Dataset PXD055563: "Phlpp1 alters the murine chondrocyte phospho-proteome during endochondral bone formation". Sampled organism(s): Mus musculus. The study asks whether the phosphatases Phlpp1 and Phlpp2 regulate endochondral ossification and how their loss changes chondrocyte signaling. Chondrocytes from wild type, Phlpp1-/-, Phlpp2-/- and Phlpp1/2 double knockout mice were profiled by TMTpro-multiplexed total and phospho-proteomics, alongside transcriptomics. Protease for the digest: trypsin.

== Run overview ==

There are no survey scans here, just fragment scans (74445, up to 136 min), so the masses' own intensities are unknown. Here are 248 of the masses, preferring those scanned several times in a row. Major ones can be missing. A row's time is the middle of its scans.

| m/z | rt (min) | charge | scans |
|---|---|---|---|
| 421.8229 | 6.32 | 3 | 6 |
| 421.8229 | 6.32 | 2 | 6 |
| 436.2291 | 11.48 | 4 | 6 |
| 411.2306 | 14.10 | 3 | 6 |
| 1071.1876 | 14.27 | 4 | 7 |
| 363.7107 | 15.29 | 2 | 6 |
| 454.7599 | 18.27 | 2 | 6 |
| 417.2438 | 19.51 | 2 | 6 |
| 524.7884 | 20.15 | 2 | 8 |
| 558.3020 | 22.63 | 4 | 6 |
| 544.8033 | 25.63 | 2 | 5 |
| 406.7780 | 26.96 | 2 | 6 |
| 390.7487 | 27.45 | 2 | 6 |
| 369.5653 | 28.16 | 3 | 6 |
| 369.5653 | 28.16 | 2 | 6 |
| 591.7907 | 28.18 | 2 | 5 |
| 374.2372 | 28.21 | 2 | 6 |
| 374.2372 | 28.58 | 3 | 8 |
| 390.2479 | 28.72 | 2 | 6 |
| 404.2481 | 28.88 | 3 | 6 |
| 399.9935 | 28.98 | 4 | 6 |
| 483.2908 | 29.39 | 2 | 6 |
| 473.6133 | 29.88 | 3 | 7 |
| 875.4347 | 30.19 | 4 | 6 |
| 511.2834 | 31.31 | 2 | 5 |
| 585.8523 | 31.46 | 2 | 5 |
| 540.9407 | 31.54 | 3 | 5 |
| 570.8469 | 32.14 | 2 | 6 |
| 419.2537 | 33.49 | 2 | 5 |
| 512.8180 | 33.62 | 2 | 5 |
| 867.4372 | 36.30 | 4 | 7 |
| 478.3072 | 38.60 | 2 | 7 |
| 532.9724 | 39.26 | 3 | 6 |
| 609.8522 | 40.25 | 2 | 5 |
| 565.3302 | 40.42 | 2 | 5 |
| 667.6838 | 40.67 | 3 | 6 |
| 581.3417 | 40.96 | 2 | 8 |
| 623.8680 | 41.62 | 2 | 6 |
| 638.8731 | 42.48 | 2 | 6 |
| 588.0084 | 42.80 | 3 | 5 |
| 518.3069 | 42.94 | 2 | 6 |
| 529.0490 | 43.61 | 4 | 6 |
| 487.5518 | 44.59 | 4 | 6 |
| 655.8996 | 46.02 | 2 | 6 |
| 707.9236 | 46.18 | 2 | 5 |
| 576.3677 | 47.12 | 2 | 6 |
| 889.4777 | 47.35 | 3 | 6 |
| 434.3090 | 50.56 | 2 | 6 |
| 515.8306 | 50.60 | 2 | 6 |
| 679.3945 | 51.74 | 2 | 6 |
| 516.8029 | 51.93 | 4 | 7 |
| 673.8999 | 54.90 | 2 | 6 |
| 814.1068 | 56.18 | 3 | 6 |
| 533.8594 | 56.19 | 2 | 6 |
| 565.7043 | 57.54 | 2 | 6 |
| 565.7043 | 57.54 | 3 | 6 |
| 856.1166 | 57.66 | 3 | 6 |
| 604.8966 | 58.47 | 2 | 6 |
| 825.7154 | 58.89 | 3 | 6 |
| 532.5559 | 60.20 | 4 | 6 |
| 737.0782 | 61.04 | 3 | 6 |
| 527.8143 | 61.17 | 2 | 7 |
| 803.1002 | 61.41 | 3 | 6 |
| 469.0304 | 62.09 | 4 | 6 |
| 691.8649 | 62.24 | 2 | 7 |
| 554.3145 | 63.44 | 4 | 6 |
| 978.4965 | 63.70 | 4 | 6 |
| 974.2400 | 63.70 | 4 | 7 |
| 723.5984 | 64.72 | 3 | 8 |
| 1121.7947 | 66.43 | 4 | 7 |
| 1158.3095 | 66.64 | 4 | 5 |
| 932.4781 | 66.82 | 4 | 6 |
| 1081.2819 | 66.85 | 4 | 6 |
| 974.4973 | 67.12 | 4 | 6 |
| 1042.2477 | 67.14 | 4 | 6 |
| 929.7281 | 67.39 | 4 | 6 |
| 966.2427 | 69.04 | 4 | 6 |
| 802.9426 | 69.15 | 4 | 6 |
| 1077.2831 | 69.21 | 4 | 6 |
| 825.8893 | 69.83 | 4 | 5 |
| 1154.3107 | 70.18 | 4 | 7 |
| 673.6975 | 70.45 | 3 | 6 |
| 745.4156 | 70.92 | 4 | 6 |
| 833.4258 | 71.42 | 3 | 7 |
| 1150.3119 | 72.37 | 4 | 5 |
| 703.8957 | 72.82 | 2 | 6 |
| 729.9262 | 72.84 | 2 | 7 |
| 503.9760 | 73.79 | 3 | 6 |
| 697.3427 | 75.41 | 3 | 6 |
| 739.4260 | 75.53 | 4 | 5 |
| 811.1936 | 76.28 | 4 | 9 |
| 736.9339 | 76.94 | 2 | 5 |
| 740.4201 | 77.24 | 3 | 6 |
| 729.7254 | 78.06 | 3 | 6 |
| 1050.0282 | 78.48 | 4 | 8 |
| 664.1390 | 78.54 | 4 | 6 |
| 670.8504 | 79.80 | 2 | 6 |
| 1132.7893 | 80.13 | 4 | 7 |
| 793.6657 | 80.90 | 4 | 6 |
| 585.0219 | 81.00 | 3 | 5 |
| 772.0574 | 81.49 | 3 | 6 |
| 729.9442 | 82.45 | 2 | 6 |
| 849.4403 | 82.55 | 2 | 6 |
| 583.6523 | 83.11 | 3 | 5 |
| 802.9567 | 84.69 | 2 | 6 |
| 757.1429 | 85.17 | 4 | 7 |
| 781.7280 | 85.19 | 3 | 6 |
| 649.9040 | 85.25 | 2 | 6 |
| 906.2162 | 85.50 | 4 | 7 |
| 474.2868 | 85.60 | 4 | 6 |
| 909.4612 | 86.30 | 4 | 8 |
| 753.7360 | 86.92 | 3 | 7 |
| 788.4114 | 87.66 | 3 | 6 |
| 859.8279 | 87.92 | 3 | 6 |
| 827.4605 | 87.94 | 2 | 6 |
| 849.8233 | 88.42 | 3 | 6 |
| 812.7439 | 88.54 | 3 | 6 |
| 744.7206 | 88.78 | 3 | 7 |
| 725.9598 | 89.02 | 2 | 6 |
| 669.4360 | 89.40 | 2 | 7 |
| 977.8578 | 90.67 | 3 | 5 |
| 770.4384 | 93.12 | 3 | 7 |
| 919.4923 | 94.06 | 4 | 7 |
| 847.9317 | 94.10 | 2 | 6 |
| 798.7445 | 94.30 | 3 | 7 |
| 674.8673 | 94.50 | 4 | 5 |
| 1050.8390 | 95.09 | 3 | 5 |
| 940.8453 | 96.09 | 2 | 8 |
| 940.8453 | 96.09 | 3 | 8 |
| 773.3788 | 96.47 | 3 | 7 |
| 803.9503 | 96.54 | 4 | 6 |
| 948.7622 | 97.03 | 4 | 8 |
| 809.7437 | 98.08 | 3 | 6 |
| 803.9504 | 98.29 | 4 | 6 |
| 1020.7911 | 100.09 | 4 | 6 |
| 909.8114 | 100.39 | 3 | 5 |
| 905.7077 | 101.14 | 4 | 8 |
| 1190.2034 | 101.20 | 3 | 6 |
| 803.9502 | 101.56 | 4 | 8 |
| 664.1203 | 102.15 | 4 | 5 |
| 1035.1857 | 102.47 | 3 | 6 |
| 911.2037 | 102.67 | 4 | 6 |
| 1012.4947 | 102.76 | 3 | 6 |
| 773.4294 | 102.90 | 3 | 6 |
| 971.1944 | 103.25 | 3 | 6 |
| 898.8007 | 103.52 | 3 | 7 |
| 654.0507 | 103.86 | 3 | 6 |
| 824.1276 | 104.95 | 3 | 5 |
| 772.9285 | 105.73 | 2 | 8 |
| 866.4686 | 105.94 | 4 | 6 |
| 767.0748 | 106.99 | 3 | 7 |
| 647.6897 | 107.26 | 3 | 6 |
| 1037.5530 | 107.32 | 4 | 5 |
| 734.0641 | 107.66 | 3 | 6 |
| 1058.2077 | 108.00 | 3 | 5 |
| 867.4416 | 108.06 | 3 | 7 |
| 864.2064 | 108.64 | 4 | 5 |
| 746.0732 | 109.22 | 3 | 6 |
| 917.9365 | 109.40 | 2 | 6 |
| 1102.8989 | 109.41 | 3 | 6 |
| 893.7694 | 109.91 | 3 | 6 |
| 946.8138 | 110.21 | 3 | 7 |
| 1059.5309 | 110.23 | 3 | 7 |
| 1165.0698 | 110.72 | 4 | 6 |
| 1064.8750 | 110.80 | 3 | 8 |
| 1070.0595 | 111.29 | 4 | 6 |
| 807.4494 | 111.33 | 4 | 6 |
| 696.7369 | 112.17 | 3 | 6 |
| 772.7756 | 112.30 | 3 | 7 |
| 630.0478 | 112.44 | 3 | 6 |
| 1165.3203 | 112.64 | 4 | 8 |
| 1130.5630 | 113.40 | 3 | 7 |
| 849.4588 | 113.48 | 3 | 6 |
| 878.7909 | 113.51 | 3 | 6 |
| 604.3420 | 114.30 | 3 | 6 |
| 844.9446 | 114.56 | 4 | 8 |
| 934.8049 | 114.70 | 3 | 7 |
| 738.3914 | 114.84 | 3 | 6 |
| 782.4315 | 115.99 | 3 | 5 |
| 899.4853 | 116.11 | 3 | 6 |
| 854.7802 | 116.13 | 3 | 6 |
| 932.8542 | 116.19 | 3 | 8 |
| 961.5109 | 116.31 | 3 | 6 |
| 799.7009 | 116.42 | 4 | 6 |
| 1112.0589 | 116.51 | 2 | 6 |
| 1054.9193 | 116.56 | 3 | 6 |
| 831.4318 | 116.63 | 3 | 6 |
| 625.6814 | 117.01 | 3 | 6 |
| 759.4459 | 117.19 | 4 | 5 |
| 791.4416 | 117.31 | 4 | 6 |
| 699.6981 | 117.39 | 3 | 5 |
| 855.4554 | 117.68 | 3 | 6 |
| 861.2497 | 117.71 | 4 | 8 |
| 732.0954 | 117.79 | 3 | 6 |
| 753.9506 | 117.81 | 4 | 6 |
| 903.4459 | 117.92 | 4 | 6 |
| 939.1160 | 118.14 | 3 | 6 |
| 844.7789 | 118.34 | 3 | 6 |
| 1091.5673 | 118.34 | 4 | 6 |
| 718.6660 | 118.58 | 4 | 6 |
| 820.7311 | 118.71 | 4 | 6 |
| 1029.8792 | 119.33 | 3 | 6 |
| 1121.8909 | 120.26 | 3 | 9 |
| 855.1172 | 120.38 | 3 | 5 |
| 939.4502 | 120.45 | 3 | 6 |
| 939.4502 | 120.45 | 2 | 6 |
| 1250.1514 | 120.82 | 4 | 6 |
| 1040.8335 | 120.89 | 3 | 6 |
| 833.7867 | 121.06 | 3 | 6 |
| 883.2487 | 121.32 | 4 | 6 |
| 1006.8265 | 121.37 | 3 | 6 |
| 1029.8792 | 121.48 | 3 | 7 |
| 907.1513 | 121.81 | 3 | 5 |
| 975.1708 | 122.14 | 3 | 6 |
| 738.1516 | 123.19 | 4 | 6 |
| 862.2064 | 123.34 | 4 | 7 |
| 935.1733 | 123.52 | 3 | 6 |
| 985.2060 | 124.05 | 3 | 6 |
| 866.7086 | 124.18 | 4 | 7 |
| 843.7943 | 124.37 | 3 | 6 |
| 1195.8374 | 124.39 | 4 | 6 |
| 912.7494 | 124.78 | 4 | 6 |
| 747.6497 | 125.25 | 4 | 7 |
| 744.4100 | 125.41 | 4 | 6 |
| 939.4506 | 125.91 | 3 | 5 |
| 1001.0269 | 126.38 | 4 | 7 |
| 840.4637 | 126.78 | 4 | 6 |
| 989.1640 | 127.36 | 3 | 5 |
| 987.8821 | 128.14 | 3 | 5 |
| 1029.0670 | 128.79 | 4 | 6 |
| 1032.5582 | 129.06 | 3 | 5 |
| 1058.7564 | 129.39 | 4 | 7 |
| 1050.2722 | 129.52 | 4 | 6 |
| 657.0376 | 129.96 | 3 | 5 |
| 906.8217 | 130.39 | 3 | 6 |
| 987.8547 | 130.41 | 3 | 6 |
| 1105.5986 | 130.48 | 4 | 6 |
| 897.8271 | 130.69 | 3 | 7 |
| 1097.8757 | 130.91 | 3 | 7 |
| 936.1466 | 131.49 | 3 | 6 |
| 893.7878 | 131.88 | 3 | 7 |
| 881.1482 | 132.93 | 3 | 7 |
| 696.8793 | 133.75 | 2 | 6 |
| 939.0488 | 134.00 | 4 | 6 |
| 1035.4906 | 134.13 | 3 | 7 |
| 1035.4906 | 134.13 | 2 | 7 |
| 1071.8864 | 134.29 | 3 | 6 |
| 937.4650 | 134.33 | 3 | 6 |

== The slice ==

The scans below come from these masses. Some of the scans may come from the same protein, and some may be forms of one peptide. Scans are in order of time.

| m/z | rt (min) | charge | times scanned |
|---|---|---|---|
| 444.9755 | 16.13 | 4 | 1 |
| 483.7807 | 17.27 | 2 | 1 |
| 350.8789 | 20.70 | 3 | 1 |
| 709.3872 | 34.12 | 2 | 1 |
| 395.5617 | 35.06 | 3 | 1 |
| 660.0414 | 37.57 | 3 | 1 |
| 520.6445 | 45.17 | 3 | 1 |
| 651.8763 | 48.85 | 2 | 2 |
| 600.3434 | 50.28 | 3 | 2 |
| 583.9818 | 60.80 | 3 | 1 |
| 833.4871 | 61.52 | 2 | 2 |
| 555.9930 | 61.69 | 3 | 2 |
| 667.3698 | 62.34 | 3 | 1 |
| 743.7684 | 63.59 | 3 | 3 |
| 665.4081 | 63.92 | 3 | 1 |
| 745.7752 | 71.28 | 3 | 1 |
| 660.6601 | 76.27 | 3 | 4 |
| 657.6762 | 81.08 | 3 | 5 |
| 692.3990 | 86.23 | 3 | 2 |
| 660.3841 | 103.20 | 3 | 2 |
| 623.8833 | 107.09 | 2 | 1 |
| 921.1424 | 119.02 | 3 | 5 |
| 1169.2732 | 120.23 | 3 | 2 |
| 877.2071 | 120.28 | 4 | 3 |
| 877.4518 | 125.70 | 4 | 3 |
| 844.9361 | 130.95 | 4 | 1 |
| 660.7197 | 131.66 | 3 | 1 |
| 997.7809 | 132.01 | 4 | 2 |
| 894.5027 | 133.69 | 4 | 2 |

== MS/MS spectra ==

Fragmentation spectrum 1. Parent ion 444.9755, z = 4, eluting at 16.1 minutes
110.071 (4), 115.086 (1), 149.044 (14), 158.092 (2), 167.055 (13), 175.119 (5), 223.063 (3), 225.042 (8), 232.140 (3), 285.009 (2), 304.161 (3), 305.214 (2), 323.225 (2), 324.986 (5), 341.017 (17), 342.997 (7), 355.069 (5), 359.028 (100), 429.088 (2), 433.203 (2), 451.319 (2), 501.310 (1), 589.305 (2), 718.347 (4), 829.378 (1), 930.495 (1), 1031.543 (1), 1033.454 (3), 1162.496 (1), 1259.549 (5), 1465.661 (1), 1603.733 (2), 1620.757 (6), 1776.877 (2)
Assigned peaks:
158.092	y1-NH3
175.119	y1
304.161	y2
305.214	intact tag
433.203	y3
501.310	b2-NH3
589.305	y4
718.347	y5
829.378	y6-H2O
930.495	b6
1033.454	y8
1162.496	y9
1259.549	y10
1776.877	precursor
Putative IDs: {"[+304.2071]-GRPEGEEEREER": 0.90}

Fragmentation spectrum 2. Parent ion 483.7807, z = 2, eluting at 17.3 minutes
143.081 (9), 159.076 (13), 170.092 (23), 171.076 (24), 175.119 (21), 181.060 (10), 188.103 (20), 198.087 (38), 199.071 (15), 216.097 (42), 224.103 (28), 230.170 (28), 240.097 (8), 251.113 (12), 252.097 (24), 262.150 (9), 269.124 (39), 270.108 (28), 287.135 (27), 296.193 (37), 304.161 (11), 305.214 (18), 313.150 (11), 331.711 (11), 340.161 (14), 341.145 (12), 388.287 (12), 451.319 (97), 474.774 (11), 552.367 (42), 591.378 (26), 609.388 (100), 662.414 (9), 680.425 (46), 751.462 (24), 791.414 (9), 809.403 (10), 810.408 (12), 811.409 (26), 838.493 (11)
Assigned peaks:
143.081	int. AA
159.076	int. SA
188.103	a2
198.087	b2-H2O
199.071	b2-NH3
216.097	b2
269.124	b3-H2O
270.108	b3-NH3
287.135	b3
305.214	intact tag
331.711	y4-H2O++
340.161	b4-H2O
341.145	b4-NH3
451.319	y1
474.774	precursor-H2O++
552.367	y2
591.378	y3-H2O
609.388	y3
662.414	y4-H2O
680.425	y4
751.462	y5
838.493	y6
Putative IDs: {"QSAAGTK[+304.2071]": 0.99}

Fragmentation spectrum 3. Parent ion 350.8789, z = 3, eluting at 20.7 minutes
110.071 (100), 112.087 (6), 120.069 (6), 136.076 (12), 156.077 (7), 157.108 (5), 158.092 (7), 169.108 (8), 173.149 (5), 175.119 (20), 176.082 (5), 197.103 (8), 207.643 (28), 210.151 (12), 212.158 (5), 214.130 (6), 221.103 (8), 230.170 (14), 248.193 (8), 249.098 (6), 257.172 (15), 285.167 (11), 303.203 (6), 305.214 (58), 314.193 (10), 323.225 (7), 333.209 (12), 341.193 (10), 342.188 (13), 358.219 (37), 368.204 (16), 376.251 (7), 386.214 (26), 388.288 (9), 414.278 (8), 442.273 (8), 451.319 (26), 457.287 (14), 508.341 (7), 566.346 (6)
Assigned peaks:
112.087	imm R-NH3
197.103	b2-NH3
214.130	b2
257.172	a3
285.167	b3
305.214	intact tag
333.209	y3++
358.219	a4
368.204	b4-H2O
386.214	b4
451.319	y1
566.346	y2
Putative IDs: {"RGATVDK[+304.2071]": 0.98}

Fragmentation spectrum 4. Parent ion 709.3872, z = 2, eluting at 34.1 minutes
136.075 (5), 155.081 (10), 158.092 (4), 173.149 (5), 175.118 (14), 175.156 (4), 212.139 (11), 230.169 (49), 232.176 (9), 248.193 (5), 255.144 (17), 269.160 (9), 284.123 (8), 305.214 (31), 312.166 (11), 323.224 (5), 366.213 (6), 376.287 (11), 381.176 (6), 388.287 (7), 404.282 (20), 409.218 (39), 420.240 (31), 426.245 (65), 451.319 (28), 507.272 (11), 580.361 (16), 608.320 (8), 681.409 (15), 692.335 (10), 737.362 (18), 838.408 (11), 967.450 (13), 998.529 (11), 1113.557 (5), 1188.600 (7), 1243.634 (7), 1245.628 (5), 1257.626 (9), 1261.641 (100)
Assigned peaks:
305.214	intact tag
420.240	b1
451.319	y1
507.272	b2
580.361	y2
608.320	b3
681.409	y3
737.362	b4
838.408	b5
967.450	b6
998.529	y6
Putative IDs: {"[+304.2071]-DSTETEK[+304.2071]": 0.99}

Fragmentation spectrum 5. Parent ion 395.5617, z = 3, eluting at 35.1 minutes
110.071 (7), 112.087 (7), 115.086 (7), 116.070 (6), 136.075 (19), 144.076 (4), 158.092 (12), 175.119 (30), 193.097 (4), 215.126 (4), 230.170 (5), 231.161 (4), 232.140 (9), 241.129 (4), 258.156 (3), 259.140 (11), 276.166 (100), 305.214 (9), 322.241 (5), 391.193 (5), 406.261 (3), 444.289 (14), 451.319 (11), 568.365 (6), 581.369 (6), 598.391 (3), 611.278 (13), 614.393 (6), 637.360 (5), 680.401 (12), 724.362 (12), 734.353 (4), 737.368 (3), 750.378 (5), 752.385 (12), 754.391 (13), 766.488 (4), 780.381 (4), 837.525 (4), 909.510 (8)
Assigned peaks:
112.087	imm R-NH3
136.075	imm Y
158.092	y1-NH3
175.119	y1
231.161	b1++
258.156	y2-H2O
259.140	y2-NH3
276.166	y2
305.214	intact tag
391.193	y3
611.278	y5
614.393	b3-NH3
724.362	y6
909.510	b5
Putative IDs: {"[+304.2071]-RLGYDTR": 0.99}

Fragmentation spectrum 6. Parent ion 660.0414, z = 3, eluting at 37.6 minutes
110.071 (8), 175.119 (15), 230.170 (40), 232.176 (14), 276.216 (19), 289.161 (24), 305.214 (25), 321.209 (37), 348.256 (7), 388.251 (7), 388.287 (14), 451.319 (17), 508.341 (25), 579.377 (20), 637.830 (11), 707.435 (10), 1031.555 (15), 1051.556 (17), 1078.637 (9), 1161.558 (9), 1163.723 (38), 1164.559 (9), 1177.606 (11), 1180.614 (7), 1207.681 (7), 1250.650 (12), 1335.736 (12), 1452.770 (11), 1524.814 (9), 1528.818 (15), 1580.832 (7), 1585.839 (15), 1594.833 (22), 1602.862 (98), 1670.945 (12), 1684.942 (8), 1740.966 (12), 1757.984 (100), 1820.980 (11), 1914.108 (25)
Assigned peaks:
305.214	intact tag
451.319	y1
508.341	y2
579.377	y3
707.435	y4
1078.637	b4-CH4SO
1207.681	b5-CH4SO
1335.736	b6-CH4SO
1452.770	b7-H2O
Putative IDs: {"[+304.2071]-M[+15.9949]K[+304.2071]EEEQAGK[+304.2071]": 0.90}

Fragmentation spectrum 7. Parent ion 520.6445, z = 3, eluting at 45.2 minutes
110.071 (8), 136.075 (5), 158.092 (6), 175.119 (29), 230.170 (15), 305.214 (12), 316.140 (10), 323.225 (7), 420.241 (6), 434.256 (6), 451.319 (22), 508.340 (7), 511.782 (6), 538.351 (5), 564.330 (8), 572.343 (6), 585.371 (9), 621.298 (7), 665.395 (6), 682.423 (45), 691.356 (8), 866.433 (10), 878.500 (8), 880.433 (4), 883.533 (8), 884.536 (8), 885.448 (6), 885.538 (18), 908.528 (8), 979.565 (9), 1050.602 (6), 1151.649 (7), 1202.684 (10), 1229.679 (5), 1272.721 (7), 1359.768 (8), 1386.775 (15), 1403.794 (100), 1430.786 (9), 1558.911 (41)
Assigned peaks:
158.092	y1-NH3
175.119	y1
305.214	intact tag
564.330	b3
585.371	y5
665.395	y6-NH3
682.423	y6
878.500	b6
908.528	y8-NH3
979.565	y9-NH3
1050.602	y10-NH3
1151.649	y11-NH3
1272.721	b10
Putative IDs: {"[+304.2071]-STAASRPPVTLR": 0.90}

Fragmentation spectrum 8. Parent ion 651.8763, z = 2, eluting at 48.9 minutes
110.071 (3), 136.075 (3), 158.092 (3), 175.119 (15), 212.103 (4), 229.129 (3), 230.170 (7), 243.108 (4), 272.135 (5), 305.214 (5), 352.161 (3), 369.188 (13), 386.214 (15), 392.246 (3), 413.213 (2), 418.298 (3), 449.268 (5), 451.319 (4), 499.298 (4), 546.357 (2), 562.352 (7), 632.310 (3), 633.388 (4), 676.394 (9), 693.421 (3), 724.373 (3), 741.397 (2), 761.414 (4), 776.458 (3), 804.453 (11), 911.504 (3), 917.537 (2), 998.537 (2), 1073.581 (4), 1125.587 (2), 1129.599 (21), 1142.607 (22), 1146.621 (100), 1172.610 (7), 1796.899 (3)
Assigned peaks:
158.092	y1-NH3
175.119	y1
272.135	y2-NH3
305.214	intact tag
369.188	y3-NH3
386.214	y3
392.246	b1
413.213	int. GLNQ
449.268	b2
499.298	y4
562.352	b3
676.394	b4
724.373	y6-NH3
741.397	y6
776.458	a5
804.453	b5
911.504	y8
917.537	b6
Putative IDs: {"[+304.2071]-SGLNQIPNR": 0.99}

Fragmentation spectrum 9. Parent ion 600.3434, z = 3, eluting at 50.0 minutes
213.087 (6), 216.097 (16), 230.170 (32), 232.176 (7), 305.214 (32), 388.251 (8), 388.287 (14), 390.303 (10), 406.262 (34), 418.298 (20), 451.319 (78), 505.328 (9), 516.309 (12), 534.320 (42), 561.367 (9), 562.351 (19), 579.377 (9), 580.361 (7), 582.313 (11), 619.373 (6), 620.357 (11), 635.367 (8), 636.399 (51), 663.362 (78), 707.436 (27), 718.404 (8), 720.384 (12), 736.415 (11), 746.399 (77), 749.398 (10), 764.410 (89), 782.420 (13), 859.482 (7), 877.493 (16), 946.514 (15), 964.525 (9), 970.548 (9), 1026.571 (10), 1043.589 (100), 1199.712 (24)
Assigned peaks:
216.097	int. SQ
305.214	intact tag
406.262	b1
451.319	y1
516.309	b2-H2O
534.320	b2
561.367	y2-H2O
562.351	y2-NH3
579.377	y2
619.373	y3-NH3
635.367	a3
636.399	y3
663.362	b3
707.436	y4
736.415	a4
746.399	b4-H2O
764.410	b4
859.482	b5-H2O
877.493	b5
946.514	b6-H2O
964.525	b6
Putative IDs: {"[+304.2071]-TQETLSQAGQK[+304.2071]": 0.99}

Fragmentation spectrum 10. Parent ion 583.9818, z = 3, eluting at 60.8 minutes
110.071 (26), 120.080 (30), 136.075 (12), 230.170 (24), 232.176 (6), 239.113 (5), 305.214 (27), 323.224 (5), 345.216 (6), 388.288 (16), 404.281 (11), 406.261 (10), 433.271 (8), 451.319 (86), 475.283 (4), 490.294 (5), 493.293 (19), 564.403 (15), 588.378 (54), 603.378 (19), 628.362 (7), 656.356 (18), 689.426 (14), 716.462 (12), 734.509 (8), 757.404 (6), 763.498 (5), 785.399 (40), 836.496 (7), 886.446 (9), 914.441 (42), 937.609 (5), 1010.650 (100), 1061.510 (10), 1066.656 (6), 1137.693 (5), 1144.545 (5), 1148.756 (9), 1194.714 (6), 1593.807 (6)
Assigned peaks:
110.071	imm H
120.080	imm F
136.075	imm Y
239.113	int. TH
305.214	intact tag
345.216	y3++
406.261	b1
451.319	y1
475.283	b2-H2O
493.293	b2
588.378	y2
628.362	a3
656.356	b3
689.426	y3
757.404	a4
785.399	b4
836.496	y4
886.446	a5
914.441	b5
1061.510	b6
1144.545	b7-H2O
Putative IDs: {"[+304.2071]-TSYEEFTHK[+304.2071]": 0.99}

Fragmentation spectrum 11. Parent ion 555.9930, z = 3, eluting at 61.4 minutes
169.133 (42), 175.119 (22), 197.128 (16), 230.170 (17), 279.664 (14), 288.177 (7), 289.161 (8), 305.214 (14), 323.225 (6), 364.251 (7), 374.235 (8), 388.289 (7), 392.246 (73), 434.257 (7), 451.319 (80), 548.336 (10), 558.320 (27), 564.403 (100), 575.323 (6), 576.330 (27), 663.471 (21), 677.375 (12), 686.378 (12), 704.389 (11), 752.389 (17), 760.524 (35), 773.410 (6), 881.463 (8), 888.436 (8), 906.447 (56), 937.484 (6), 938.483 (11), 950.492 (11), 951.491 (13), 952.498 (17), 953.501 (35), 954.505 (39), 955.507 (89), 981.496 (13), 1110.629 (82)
Assigned peaks:
169.133	int. PV-CO
197.128	int. PV
305.214	intact tag
364.251	a1
392.246	b1
451.319	y1
548.336	a3
558.320	b3-H2O
564.403	y2
576.330	b3
663.471	y3
686.378	b4-H2O
704.389	b4
760.524	y4
773.410	b5-H2O
888.436	b6-H2O
906.447	b6
Putative IDs: {"[+304.2071]-SPSQSDPVLK[+304.2071]": 0.99}

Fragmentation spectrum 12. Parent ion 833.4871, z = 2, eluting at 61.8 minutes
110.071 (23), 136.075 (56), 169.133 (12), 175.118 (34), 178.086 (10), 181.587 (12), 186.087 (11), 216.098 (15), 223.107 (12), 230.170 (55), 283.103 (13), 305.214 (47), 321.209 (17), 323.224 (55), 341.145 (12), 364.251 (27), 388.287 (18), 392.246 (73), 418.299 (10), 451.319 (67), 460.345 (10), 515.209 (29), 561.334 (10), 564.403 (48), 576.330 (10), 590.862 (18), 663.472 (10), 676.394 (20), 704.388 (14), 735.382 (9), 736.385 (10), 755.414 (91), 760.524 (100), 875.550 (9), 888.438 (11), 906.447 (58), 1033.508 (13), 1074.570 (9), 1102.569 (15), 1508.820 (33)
The same neutral mass as scan 11, in a different charge state and at about the same time. Shared peaks include that scan's b1, b3, b4, b6, y1, y2, y3 and y4.
Assigned peaks:
305.214	intact tag
364.251	a1
392.246	b1
451.319	y1
515.209	int. PSQSD
564.403	y2
576.330	b3
663.472	y3
676.394	a4
704.388	b4
760.524	y4
875.550	y5
888.438	b6-H2O
906.447	b6
1074.570	a8
1102.569	b8
Putative IDs: {"[+304.2071]-SPSQSDPVLK[+304.2071]": 0.99}

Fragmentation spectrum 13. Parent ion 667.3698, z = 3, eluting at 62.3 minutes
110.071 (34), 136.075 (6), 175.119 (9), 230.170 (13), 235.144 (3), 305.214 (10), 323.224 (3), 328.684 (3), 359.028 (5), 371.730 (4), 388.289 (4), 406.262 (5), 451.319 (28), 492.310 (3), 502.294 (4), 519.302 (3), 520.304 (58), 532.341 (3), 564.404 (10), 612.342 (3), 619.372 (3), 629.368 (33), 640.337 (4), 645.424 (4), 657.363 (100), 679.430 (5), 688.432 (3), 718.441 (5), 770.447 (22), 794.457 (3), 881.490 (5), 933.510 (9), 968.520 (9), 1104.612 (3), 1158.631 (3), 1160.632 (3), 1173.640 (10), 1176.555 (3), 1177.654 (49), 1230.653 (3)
Assigned peaks:
110.071	imm H
136.075	imm Y
305.214	intact tag
406.262	b1
451.319	y1
492.310	a2
502.294	b2-H2O
520.304	b2
564.404	y2
629.368	a3
640.337	b3-NH3
657.363	b3
679.430	y3
770.447	b4
794.457	y4
881.490	y5
933.510	b5
968.520	y6
1230.653	y8
Putative IDs: {"[+304.2071]-TNHIYVSSDDIK[+304.2071]": 0.99}

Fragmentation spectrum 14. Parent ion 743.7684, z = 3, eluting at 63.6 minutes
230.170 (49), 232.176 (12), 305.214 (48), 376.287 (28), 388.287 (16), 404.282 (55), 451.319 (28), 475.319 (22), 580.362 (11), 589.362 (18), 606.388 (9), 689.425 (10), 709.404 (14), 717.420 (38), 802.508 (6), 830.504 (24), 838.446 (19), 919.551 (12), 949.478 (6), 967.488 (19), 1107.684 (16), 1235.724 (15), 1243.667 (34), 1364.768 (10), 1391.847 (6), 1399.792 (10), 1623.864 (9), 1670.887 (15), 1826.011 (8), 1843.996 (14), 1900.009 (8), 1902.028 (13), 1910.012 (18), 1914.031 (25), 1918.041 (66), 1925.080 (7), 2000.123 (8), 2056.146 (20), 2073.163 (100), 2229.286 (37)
Assigned peaks:
305.214	intact tag
376.287	a1
404.282	b1
451.319	y1
475.319	b2
580.362	y2
589.362	b3
689.425	a4
709.404	y3
717.420	b4
802.508	a5
830.504	b5
838.446	y4
949.478	y5-H2O
967.488	y5
1391.847	b7
1399.792	y6
1826.011	y10
2229.286	precursor
Putative IDs: {"[+304.2071]-VANQIK[+304.2071]EEEEK[+304.2071]": 0.99}

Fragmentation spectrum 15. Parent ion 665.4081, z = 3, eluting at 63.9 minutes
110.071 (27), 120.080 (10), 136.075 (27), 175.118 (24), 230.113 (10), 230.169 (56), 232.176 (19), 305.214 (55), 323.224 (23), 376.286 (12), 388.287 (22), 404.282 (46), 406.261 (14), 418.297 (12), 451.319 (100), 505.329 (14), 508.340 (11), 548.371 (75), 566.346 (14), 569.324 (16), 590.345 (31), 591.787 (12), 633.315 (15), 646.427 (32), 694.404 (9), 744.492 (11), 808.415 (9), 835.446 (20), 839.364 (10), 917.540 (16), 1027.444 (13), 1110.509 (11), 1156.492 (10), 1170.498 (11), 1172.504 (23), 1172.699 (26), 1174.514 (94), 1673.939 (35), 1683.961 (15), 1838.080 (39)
Assigned peaks:
136.075	imm Y
305.214	intact tag
376.286	a1
404.282	b1
451.319	y1
505.329	b2
835.446	b5
Putative IDs: {"[+304.2071]-VTQSDLYK[+304.2071]K[+304.2071]": 0.98}

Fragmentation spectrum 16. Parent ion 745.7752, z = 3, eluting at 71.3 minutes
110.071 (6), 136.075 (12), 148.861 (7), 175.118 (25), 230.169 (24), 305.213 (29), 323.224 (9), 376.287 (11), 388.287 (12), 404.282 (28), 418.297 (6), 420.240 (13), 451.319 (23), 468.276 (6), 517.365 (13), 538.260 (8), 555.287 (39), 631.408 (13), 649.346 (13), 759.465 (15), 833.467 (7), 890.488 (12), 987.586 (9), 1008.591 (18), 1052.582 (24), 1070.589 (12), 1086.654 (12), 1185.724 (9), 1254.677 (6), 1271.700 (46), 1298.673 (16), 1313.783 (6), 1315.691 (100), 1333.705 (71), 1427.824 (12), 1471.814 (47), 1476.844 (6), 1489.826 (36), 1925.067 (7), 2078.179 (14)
Assigned peaks:
136.075	imm Y
175.118	y1
305.213	intact tag
376.287	a1
404.282	b1
517.365	b2
538.260	y5-NH3
555.287	y5
631.408	b3
759.465	b4
987.586	y6
1086.654	y7
1185.724	y8
1313.783	y9
1476.844	y10
Putative IDs: {"[+304.2071]-VINQYQVVK[+304.2071]PPADR": 0.99}

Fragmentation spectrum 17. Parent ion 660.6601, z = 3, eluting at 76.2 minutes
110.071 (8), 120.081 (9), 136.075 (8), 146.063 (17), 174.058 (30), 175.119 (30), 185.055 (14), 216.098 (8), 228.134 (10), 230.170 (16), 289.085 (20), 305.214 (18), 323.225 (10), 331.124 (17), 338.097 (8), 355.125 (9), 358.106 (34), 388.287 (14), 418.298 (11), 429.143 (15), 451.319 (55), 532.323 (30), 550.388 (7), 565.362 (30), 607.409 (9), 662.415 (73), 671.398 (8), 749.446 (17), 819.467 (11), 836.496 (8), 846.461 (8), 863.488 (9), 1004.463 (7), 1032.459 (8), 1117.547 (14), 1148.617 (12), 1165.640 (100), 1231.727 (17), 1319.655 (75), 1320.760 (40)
Assigned peaks:
146.063	a1
174.058	b1
289.085	b2
305.214	intact tag
331.124	int. SQD
358.106	b3-H2O
429.143	b4-H2O
451.319	y1
565.362	y2
662.415	y3
749.446	y4
863.488	y5
Putative IDs: {"[+42.0106]-MDSASQDINLNSPNK[+304.2071]": 0.99}

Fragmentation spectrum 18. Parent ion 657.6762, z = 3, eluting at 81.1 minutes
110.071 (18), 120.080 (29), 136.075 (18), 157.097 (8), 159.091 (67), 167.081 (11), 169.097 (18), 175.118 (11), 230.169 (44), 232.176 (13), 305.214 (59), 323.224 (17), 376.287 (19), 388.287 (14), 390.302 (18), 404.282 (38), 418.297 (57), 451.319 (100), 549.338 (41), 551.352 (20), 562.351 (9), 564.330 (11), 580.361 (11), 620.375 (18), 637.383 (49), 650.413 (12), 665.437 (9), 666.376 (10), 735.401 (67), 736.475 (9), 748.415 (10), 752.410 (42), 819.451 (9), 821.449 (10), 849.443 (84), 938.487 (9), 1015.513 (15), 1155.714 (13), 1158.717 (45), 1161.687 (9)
Assigned peaks:
159.091	imm W
305.214	intact tag
390.302	a1
418.297	b1
451.319	y1
549.338	b2
562.351	y2-H2O
580.361	y2
620.375	b3
637.383	y3
735.401	b4
752.410	y4
821.449	a5
849.443	b5
938.487	y5
1015.513	b7-H2O
Putative IDs: {"[+304.2071]-IMADNPSWDGEK[+304.2071]": 0.99}

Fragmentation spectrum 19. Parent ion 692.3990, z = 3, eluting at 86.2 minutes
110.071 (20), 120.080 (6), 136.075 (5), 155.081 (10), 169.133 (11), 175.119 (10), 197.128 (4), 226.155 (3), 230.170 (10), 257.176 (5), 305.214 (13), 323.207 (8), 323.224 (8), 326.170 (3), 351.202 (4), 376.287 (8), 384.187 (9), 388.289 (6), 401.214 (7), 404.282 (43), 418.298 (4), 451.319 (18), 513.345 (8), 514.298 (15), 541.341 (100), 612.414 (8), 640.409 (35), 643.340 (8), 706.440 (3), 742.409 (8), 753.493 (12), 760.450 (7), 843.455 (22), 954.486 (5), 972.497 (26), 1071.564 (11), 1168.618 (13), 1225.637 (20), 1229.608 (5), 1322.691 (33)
Assigned peaks:
110.071	imm H
155.081	int. PG
169.133	int. PV-CO
175.119	y1
197.128	int. PV
305.214	intact tag
326.170	int. PVE
351.202	int. PGPV
376.287	a1
384.187	y3-NH3
401.214	y3
404.282	b1
513.345	a2
514.298	y4
541.341	b2
612.414	a3
640.409	b3
643.340	y5
742.409	y6
753.493	b4
843.455	y7
954.486	y8-H2O
972.497	y8
1071.564	y9
1168.618	y10
1225.637	y11
1322.691	y12
Putative IDs: {"[+304.2071]-VHVLPGPVETVELPER": 0.99}

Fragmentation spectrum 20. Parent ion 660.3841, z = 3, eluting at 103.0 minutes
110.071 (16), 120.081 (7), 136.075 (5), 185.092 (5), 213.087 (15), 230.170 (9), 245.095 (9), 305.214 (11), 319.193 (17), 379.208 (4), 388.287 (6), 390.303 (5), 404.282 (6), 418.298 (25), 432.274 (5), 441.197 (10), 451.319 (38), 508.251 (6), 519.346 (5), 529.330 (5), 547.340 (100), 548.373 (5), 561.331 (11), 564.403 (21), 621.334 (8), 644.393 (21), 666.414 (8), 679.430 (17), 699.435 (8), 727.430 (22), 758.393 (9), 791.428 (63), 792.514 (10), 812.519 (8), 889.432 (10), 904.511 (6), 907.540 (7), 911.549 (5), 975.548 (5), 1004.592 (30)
Assigned peaks:
185.092	int. PD-CO
213.087	int. PD
245.095	int. PM[+15.9949]
305.214	intact tag
390.303	a1
418.298	b1
441.197	int. PDLD
451.319	y1
519.346	a2
529.330	b2-H2O
547.340	b2
564.403	y2
644.393	b3
679.430	y3
727.430	b4-CH4SO
791.428	b4
792.514	y4
904.511	b5
907.540	y5
911.549	b6-CH4SO
975.548	b6
1004.592	y6
Putative IDs: {"[+304.2071]-LEPM[+15.9949]IAPDLDLK[+304.2071]": 0.99}

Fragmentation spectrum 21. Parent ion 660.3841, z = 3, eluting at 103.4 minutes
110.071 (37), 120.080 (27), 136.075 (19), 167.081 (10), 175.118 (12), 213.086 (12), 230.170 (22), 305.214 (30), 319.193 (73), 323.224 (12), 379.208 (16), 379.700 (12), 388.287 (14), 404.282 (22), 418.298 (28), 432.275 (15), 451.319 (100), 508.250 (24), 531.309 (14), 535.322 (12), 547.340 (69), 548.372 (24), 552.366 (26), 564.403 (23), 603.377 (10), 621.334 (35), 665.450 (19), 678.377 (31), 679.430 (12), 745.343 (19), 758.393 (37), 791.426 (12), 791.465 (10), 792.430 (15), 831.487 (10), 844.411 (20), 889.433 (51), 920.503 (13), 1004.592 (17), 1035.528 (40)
Same precursor as scan 20 and at about the same time. Shared peaks include scan 20's b1, b2, b4, y1, y2, y3 and y6.
Assigned peaks:
305.214	intact tag
418.298	b1
451.319	y1
547.340	b2
564.403	y2
679.430	y3
791.426	b4
1004.592	y6
Putative IDs: {"[+304.2071]-LEPM[+15.9949]IAPDLDLK[+304.2071]": 0.99}

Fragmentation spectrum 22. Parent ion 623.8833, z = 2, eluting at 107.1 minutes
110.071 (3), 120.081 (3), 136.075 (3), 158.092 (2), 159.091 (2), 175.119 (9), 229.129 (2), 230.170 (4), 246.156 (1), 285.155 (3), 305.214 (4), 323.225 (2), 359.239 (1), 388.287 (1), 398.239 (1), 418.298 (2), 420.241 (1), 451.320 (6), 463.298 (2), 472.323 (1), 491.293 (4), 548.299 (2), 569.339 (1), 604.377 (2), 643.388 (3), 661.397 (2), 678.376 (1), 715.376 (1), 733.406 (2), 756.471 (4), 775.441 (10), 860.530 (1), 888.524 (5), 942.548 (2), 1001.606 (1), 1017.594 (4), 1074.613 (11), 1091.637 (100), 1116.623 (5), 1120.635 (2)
Assigned peaks:
158.092	y1-NH3
159.091	imm W
175.119	y1
229.129	y2-NH3
246.156	y2
285.155	int. LGN
305.214	intact tag
359.239	y3
398.239	int. LGNL
463.298	a1
472.323	y4
491.293	b1
569.339	y5-NH3
604.377	b2
643.388	y6
661.397	b3
756.471	y7
775.441	b4
860.530	a5
888.524	b5
1001.606	b6
Putative IDs: {"[+304.2071]-WLGNLLAR": 0.99}

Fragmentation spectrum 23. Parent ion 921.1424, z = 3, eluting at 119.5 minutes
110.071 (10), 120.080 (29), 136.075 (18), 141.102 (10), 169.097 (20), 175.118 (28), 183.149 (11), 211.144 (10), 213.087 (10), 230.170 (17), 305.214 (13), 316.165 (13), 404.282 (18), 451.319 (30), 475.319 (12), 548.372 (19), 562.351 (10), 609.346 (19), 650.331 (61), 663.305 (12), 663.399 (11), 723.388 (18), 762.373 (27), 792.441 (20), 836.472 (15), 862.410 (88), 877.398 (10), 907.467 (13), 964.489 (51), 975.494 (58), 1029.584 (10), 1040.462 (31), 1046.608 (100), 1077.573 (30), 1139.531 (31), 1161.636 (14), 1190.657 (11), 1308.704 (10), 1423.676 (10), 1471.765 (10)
Assigned peaks:
110.071	imm H
120.080	imm F
136.075	imm Y
141.102	int. PA-CO
169.097	int. PA
175.118	y1
183.149	int. LP-CO
211.144	int. LP
213.087	int. DP
305.214	intact tag
316.165	int. PAF
609.346	y5
650.331	b3
723.388	y6
836.472	y7
862.410	b5
975.494	b6
1029.584	y9-NH3
1046.608	y9
1161.636	y10
1308.704	y11
1471.765	y12
Putative IDs: {"[+304.2071]-TEDPDLPAFYFDPLINPISHR": 0.99}

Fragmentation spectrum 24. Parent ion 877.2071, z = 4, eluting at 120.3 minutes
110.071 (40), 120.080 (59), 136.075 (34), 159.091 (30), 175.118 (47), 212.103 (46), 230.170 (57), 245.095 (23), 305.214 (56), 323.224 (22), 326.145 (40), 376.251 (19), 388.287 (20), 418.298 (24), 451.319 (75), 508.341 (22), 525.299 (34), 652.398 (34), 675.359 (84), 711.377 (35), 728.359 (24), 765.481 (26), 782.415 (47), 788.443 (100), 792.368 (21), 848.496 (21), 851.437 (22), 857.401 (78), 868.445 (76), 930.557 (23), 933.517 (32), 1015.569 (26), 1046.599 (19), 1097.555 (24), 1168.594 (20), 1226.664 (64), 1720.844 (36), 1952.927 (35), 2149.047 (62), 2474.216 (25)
Assigned peaks:
110.071	imm H
136.075	imm Y
159.091	imm W
175.118	y1
212.103	int. PN
305.214	intact tag
326.145	int. PNN
525.299	b2
675.359	y6
711.377	b3
782.415	b4
788.443	y7
851.437	b5-H2O
1015.569	y9
1097.555	b7
1168.594	b8
1226.664	y11
1952.927	b15
2149.047	b17-H2O
2474.216	b20-NH3
Putative IDs: {"[+304.2071]-GYWASLDASTQTTHELTIPNNLIGC[+57.0215]IIGR": 0.90}

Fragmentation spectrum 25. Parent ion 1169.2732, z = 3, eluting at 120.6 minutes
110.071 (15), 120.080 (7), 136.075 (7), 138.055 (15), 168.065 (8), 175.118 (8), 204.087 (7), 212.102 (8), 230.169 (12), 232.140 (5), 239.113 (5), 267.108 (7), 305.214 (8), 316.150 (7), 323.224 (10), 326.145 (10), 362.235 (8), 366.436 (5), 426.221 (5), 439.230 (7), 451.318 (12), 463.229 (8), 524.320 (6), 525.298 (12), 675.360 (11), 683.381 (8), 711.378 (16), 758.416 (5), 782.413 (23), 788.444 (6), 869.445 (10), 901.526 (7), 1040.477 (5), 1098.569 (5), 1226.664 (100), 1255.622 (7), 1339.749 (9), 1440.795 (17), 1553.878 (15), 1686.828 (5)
Same neutral mass as scan 24, in a different charge state and at about the same time. The peaks in common include scan 24's b2, b3, b4, y1, y6, y7 and y11.
Assigned peaks:
110.071	imm H
136.075	imm Y
175.118	y1
212.102	int. PN
232.140	y2
239.113	int. TH
267.108	int. HE
305.214	intact tag
316.150	int. SLD
326.145	int. PNN
362.235	b1
439.230	int. IPNN
525.298	b2
675.360	y6
683.381	a3
711.378	b3
782.413	b4
788.444	y7
869.445	b5
901.526	y8
1226.664	y11
1255.622	b9
1339.749	y12
1440.795	y13
1553.878	y14
1686.828	b13
Putative IDs: {"[+304.2071]-GYWASLDASTQTTHELTIPNNLIGC[+57.0215]IIGR": 0.99}

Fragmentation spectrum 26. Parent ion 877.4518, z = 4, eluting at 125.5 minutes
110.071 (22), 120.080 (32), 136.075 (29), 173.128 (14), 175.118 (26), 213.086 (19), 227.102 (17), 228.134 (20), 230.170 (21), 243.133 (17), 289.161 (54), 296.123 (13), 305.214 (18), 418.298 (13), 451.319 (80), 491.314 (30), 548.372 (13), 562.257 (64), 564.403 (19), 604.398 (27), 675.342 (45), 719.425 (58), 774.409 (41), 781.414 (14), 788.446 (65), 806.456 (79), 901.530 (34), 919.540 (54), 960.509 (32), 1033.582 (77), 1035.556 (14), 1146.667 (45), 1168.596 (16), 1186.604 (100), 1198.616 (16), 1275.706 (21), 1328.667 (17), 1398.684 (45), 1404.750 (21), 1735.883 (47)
Assigned peaks:
136.075	imm Y
175.118	y1
213.086	int. PD
227.102	int. PE
228.134	int. LN
243.133	int. LE
289.161	y3
305.214	intact tag
491.314	b2
562.257	y6
604.398	b3
675.342	y7
719.425	b4
774.409	y8
788.446	b5-H2O
806.456	b5
901.530	b6-H2O
919.540	b6
960.509	y10
1033.582	b7
1146.667	b8
1168.596	y12-H2O
1186.604	y12
1275.706	b9
1398.684	y14
1404.750	b10
Putative IDs: {"[+304.2071]-SVLDSLNLEEIYNSVQPDPESVVLGTDGGR": 0.99}

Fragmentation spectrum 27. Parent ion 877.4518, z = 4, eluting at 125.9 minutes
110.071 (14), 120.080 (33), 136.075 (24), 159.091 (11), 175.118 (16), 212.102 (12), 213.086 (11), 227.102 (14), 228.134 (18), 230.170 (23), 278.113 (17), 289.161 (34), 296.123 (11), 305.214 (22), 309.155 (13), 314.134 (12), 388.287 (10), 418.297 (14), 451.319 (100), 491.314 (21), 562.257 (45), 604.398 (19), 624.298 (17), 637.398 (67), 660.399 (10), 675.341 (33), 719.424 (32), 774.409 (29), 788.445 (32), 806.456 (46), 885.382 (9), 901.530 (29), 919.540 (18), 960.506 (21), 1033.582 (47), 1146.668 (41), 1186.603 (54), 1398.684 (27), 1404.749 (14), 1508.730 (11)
The same precursor as scan 26 and at about the same time. The peaks in common include that scan's y1, y3, y6, y7, y8, y10, y12 and y14.
Assigned peaks:
136.075	imm Y
175.118	y1
213.086	int. PD
227.102	int. PE
228.134	int. LN
278.113	int. YN
289.161	y3
296.123	int. PES-H2O
305.214	intact tag
314.134	int. PES
491.314	b2
562.257	y6
604.398	b3
675.341	y7
719.424	b4
774.409	y8
788.445	b5-H2O
806.456	b5
901.530	b6-H2O
919.540	b6
960.506	y10
1033.582	b7
1146.668	b8
1186.603	y12
1398.684	y14
1404.749	b10
1508.730	y28++
Putative IDs: {"[+304.2071]-SVLDSLNLEEIYNSVQPDPESVVLGTDGGR": 0.99}

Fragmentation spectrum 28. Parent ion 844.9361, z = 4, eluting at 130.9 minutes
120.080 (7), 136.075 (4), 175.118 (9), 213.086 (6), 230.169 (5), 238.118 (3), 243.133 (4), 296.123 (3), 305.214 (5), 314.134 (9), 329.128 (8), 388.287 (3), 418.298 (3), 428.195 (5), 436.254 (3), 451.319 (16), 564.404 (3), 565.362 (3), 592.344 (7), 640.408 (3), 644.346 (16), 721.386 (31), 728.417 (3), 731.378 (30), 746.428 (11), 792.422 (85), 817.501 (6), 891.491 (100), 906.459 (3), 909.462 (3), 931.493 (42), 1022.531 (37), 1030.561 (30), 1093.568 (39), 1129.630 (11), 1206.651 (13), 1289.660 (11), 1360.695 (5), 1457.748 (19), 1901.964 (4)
Assigned peaks:
175.118	y1
213.086	int. PD
243.133	int. LE
296.123	int. TPD-H2O
305.214	intact tag
314.134	int. TPD
329.128	int. PAC[+57.0215]
428.195	int. PAC[+57.0215]V
436.254	b1
592.344	b3
644.346	y6
721.386	b4
731.378	y7
792.422	b5
891.491	b6
931.493	y9
1022.531	b7
1030.561	y10
1093.568	b8
1129.630	y11
1206.651	b9
1289.660	y12
1360.695	y13
1457.748	y14
1901.964	b16-H2O
Putative IDs: {"[+304.2071]-MGVEAVMALLEGTPDTPAC[+57.0215]VVSLSGNQAVR": 0.99}

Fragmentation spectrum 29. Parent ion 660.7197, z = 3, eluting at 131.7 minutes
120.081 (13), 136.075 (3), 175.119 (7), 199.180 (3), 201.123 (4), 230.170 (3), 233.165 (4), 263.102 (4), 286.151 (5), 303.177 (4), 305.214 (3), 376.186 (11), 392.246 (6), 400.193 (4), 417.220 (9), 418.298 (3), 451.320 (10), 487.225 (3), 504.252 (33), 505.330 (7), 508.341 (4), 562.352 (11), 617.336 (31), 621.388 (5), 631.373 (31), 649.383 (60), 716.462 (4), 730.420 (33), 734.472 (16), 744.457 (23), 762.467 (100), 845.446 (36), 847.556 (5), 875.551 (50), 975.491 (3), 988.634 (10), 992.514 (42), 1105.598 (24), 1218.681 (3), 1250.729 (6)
Assigned peaks:
120.081	imm F
175.119	y1
201.123	int. SL
263.102	int. FD
286.151	y2-NH3
303.177	y2
305.214	intact tag
376.186	int. LFD
392.246	b1
400.193	y3-NH3
417.220	y3
487.225	y4-NH3
504.252	y4
505.330	b2
562.352	b3
617.336	y5
621.388	a4
631.373	b4-H2O
649.383	b4
730.420	y6
734.472	a5
744.457	b5-H2O
762.467	b5
845.446	y7
847.556	a6
875.551	b6
975.491	y8-NH3
988.634	b7
992.514	y8
1105.598	y9
1218.681	y10
1250.729	b9
Putative IDs: {"[+304.2071]-SLGSLILFDILSNQR": 0.99}

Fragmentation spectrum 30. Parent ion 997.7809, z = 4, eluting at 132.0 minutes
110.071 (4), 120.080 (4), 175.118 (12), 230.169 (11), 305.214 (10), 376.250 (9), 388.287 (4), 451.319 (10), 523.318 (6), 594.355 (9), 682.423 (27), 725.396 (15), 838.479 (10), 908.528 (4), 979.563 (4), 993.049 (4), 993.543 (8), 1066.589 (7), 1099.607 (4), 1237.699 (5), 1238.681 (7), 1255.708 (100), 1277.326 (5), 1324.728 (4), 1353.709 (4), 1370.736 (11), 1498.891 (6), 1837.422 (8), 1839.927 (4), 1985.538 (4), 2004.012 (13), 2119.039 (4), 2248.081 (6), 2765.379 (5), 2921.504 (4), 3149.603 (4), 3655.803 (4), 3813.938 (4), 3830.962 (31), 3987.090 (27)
Assigned peaks:
120.080	imm F
175.118	y1
305.214	intact tag
376.250	b1
523.318	b2
594.355	b3
682.423	y6
725.396	b4
838.479	b5
908.528	y8-NH3
979.563	y9-NH3
993.049	b12++
993.543	b12++ iso1
1066.589	b7
1237.699	y12-H2O
1238.681	y12-NH3
1255.708	y12
1353.709	y13-NH3
1370.736	y13
1498.891	b8
2004.012	y19
2119.039	y20
2248.081	y21
Putative IDs: {"[+304.2071]-AFAMIIDK[+304.2071]LEEDINSSMTN[+0.9840]STAASRPPVTLR": 0.99}

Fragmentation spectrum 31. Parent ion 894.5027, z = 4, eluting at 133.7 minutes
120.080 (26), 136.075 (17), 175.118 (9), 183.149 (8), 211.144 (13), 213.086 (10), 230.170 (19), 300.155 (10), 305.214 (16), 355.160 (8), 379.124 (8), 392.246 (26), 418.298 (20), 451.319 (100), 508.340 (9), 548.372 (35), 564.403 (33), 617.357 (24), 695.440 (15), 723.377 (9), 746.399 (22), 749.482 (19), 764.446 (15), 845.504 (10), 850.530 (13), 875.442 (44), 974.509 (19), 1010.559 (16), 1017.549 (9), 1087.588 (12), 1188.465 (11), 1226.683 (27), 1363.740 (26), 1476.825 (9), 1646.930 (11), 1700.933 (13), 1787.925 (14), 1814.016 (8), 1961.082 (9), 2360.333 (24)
Assigned peaks:
136.075	imm Y
175.118	y1
183.149	int. PL-CO
211.144	int. PL
305.214	intact tag
355.160	int. PQE
392.246	b1
617.357	b3
746.399	b4
875.442	b5
974.509	b6
1010.559	y18-NH3++
1087.588	b7
1226.683	y11
1363.740	y12
1476.825	y13
1646.930	y15
1700.933	b28++
2360.333	y21
Putative IDs: {"[+304.2071]-SPQEEVLQPLINLYGLLHGLQAVVVQQER": 0.90}

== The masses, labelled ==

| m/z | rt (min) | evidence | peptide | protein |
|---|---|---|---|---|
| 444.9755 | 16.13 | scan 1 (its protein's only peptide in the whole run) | [+304.2071]-GRPEGEEEREER | Capn15 (rests on one peptide) |
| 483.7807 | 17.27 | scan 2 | QSAAGTK[+304.2071] | Pfkm |
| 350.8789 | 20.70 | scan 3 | RGATVDK[+304.2071] | Prpf8 |
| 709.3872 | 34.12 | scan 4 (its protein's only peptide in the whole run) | [+304.2071]-DSTETEK[+304.2071] | Dennd4c (rests on one peptide) |
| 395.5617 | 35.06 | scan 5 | [+304.2071]-RLGYDTR | Pfkm |
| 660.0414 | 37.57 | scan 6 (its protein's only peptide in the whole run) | [+304.2071]-M[+15.9949]K[+304.2071]EEEQAGK[+304.2071] | Rwdd1 (rests on one peptide) |
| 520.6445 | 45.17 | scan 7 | [+304.2071]-STAASRPPVTLR | Pcbp1 (or a close relative) |
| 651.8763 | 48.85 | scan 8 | [+304.2071]-SGLNQIPNR | Prpf8 |
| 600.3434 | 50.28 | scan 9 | [+304.2071]-TQETLSQAGQK[+304.2071] | Tpd52l2 |
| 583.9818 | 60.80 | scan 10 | [+304.2071]-TSYEEFTHK[+304.2071] | Prpf8 |
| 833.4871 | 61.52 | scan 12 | [+304.2071]-SPSQSDPVLK[+304.2071] | Glod4 |
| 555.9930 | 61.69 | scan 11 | [+304.2071]-SPSQSDPVLK[+304.2071] | Glod4 |
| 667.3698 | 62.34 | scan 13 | [+304.2071]-TNHIYVSSDDIK[+304.2071] | Prpf8 |
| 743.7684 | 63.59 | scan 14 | [+304.2071]-VANQIK[+304.2071]EEEEK[+304.2071] | Sec23ip |
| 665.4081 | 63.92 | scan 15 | [+304.2071]-VTQSDLYK[+304.2071]K[+304.2071] | Tpd52l2 |
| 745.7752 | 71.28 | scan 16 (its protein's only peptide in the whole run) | [+304.2071]-VINQYQVVK[+304.2071]PPADR | Usp10 (rests on one peptide) |
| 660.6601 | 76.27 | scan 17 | [+42.0106]-MDSASQDINLNSPNK[+304.2071] | Tpd52l2 |
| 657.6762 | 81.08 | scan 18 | [+304.2071]-IMADNPSWDGEK[+304.2071] | Prpf8 |
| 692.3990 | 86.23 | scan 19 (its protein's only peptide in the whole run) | [+304.2071]-VHVLPGPVETVELPER | Prmt6 (rests on one peptide) |
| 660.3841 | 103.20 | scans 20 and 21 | [+304.2071]-LEPM[+15.9949]IAPDLDLK[+304.2071] | Sec23ip |
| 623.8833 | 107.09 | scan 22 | [+304.2071]-WLGNLLAR | Prpf8 |
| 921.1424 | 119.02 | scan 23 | [+304.2071]-TEDPDLPAFYFDPLINPISHR | Prpf8 |
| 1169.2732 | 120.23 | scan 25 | [+304.2071]-GYWASLDASTQTTHELTIPNNLIGC[+57.0215]IIGR | Pcbp1 |
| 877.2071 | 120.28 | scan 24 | [+304.2071]-GYWASLDASTQTTHELTIPNNLIGC[+57.0215]IIGR | Pcbp1 |
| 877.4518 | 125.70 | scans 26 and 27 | [+304.2071]-SVLDSLNLEEIYNSVQPDPESVVLGTDGGR | Sec23ip |
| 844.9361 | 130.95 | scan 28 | [+304.2071]-MGVEAVMALLEGTPDTPAC[+57.0215]VVSLSGNQAVR | Pfkm |
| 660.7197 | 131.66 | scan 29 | [+304.2071]-SLGSLILFDILSNQR | Sec23ip |
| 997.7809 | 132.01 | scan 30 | [+304.2071]-AFAMIIDK[+304.2071]LEEDINSSMTN[+0.9840]STAASRPPVTLR | Pcbp1 |
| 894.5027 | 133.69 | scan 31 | [+304.2071]-SPQEEVLQPLINLYGLLHGLQAVVVQQER | Arhgef2 |

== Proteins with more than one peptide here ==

- Scans 2, 5 and 28: 3 peptides of ATP-dependent 6-phosphofructokinase, muscle type (Pfkm, P47857). These scans cover residues 286-292, 316-345 and 558-564 of its 780 residues.
- Scans 3, 8, 10, 13, 18, 22 and 23: 7 peptides of Pre-mRNA-processing-splicing factor 8 (Prpf8, Q99PV0). These scans cover residues 342-362, 651-658, 763-769, 1202-1210, 1524-1532, 2087-2098 and 2199-2210 of its 2335 residues.
- Scans 7, 24, 25 and 30: 3 peptides of Poly(rC)-binding protein 1 (Pcbp1, P60335). These scans cover residues 71-101 and 269-297 of its 356 residues. 1 of the peptides could also come from a close relative.
- Scans 9, 15 and 17: 3 peptides of Tumor protein D54 (Tpd52l2, Q9CYZ2). These scans cover residues 1-15 and 120-139 of its 220 residues.
- Scans 14, 20, 21, 26, 27 and 29: 4 peptides of SEC23-interacting protein (Sec23ip, Q6NZC7). These scans cover residues 285-314, 579-593, 829-840 and 903-913 of its 998 residues.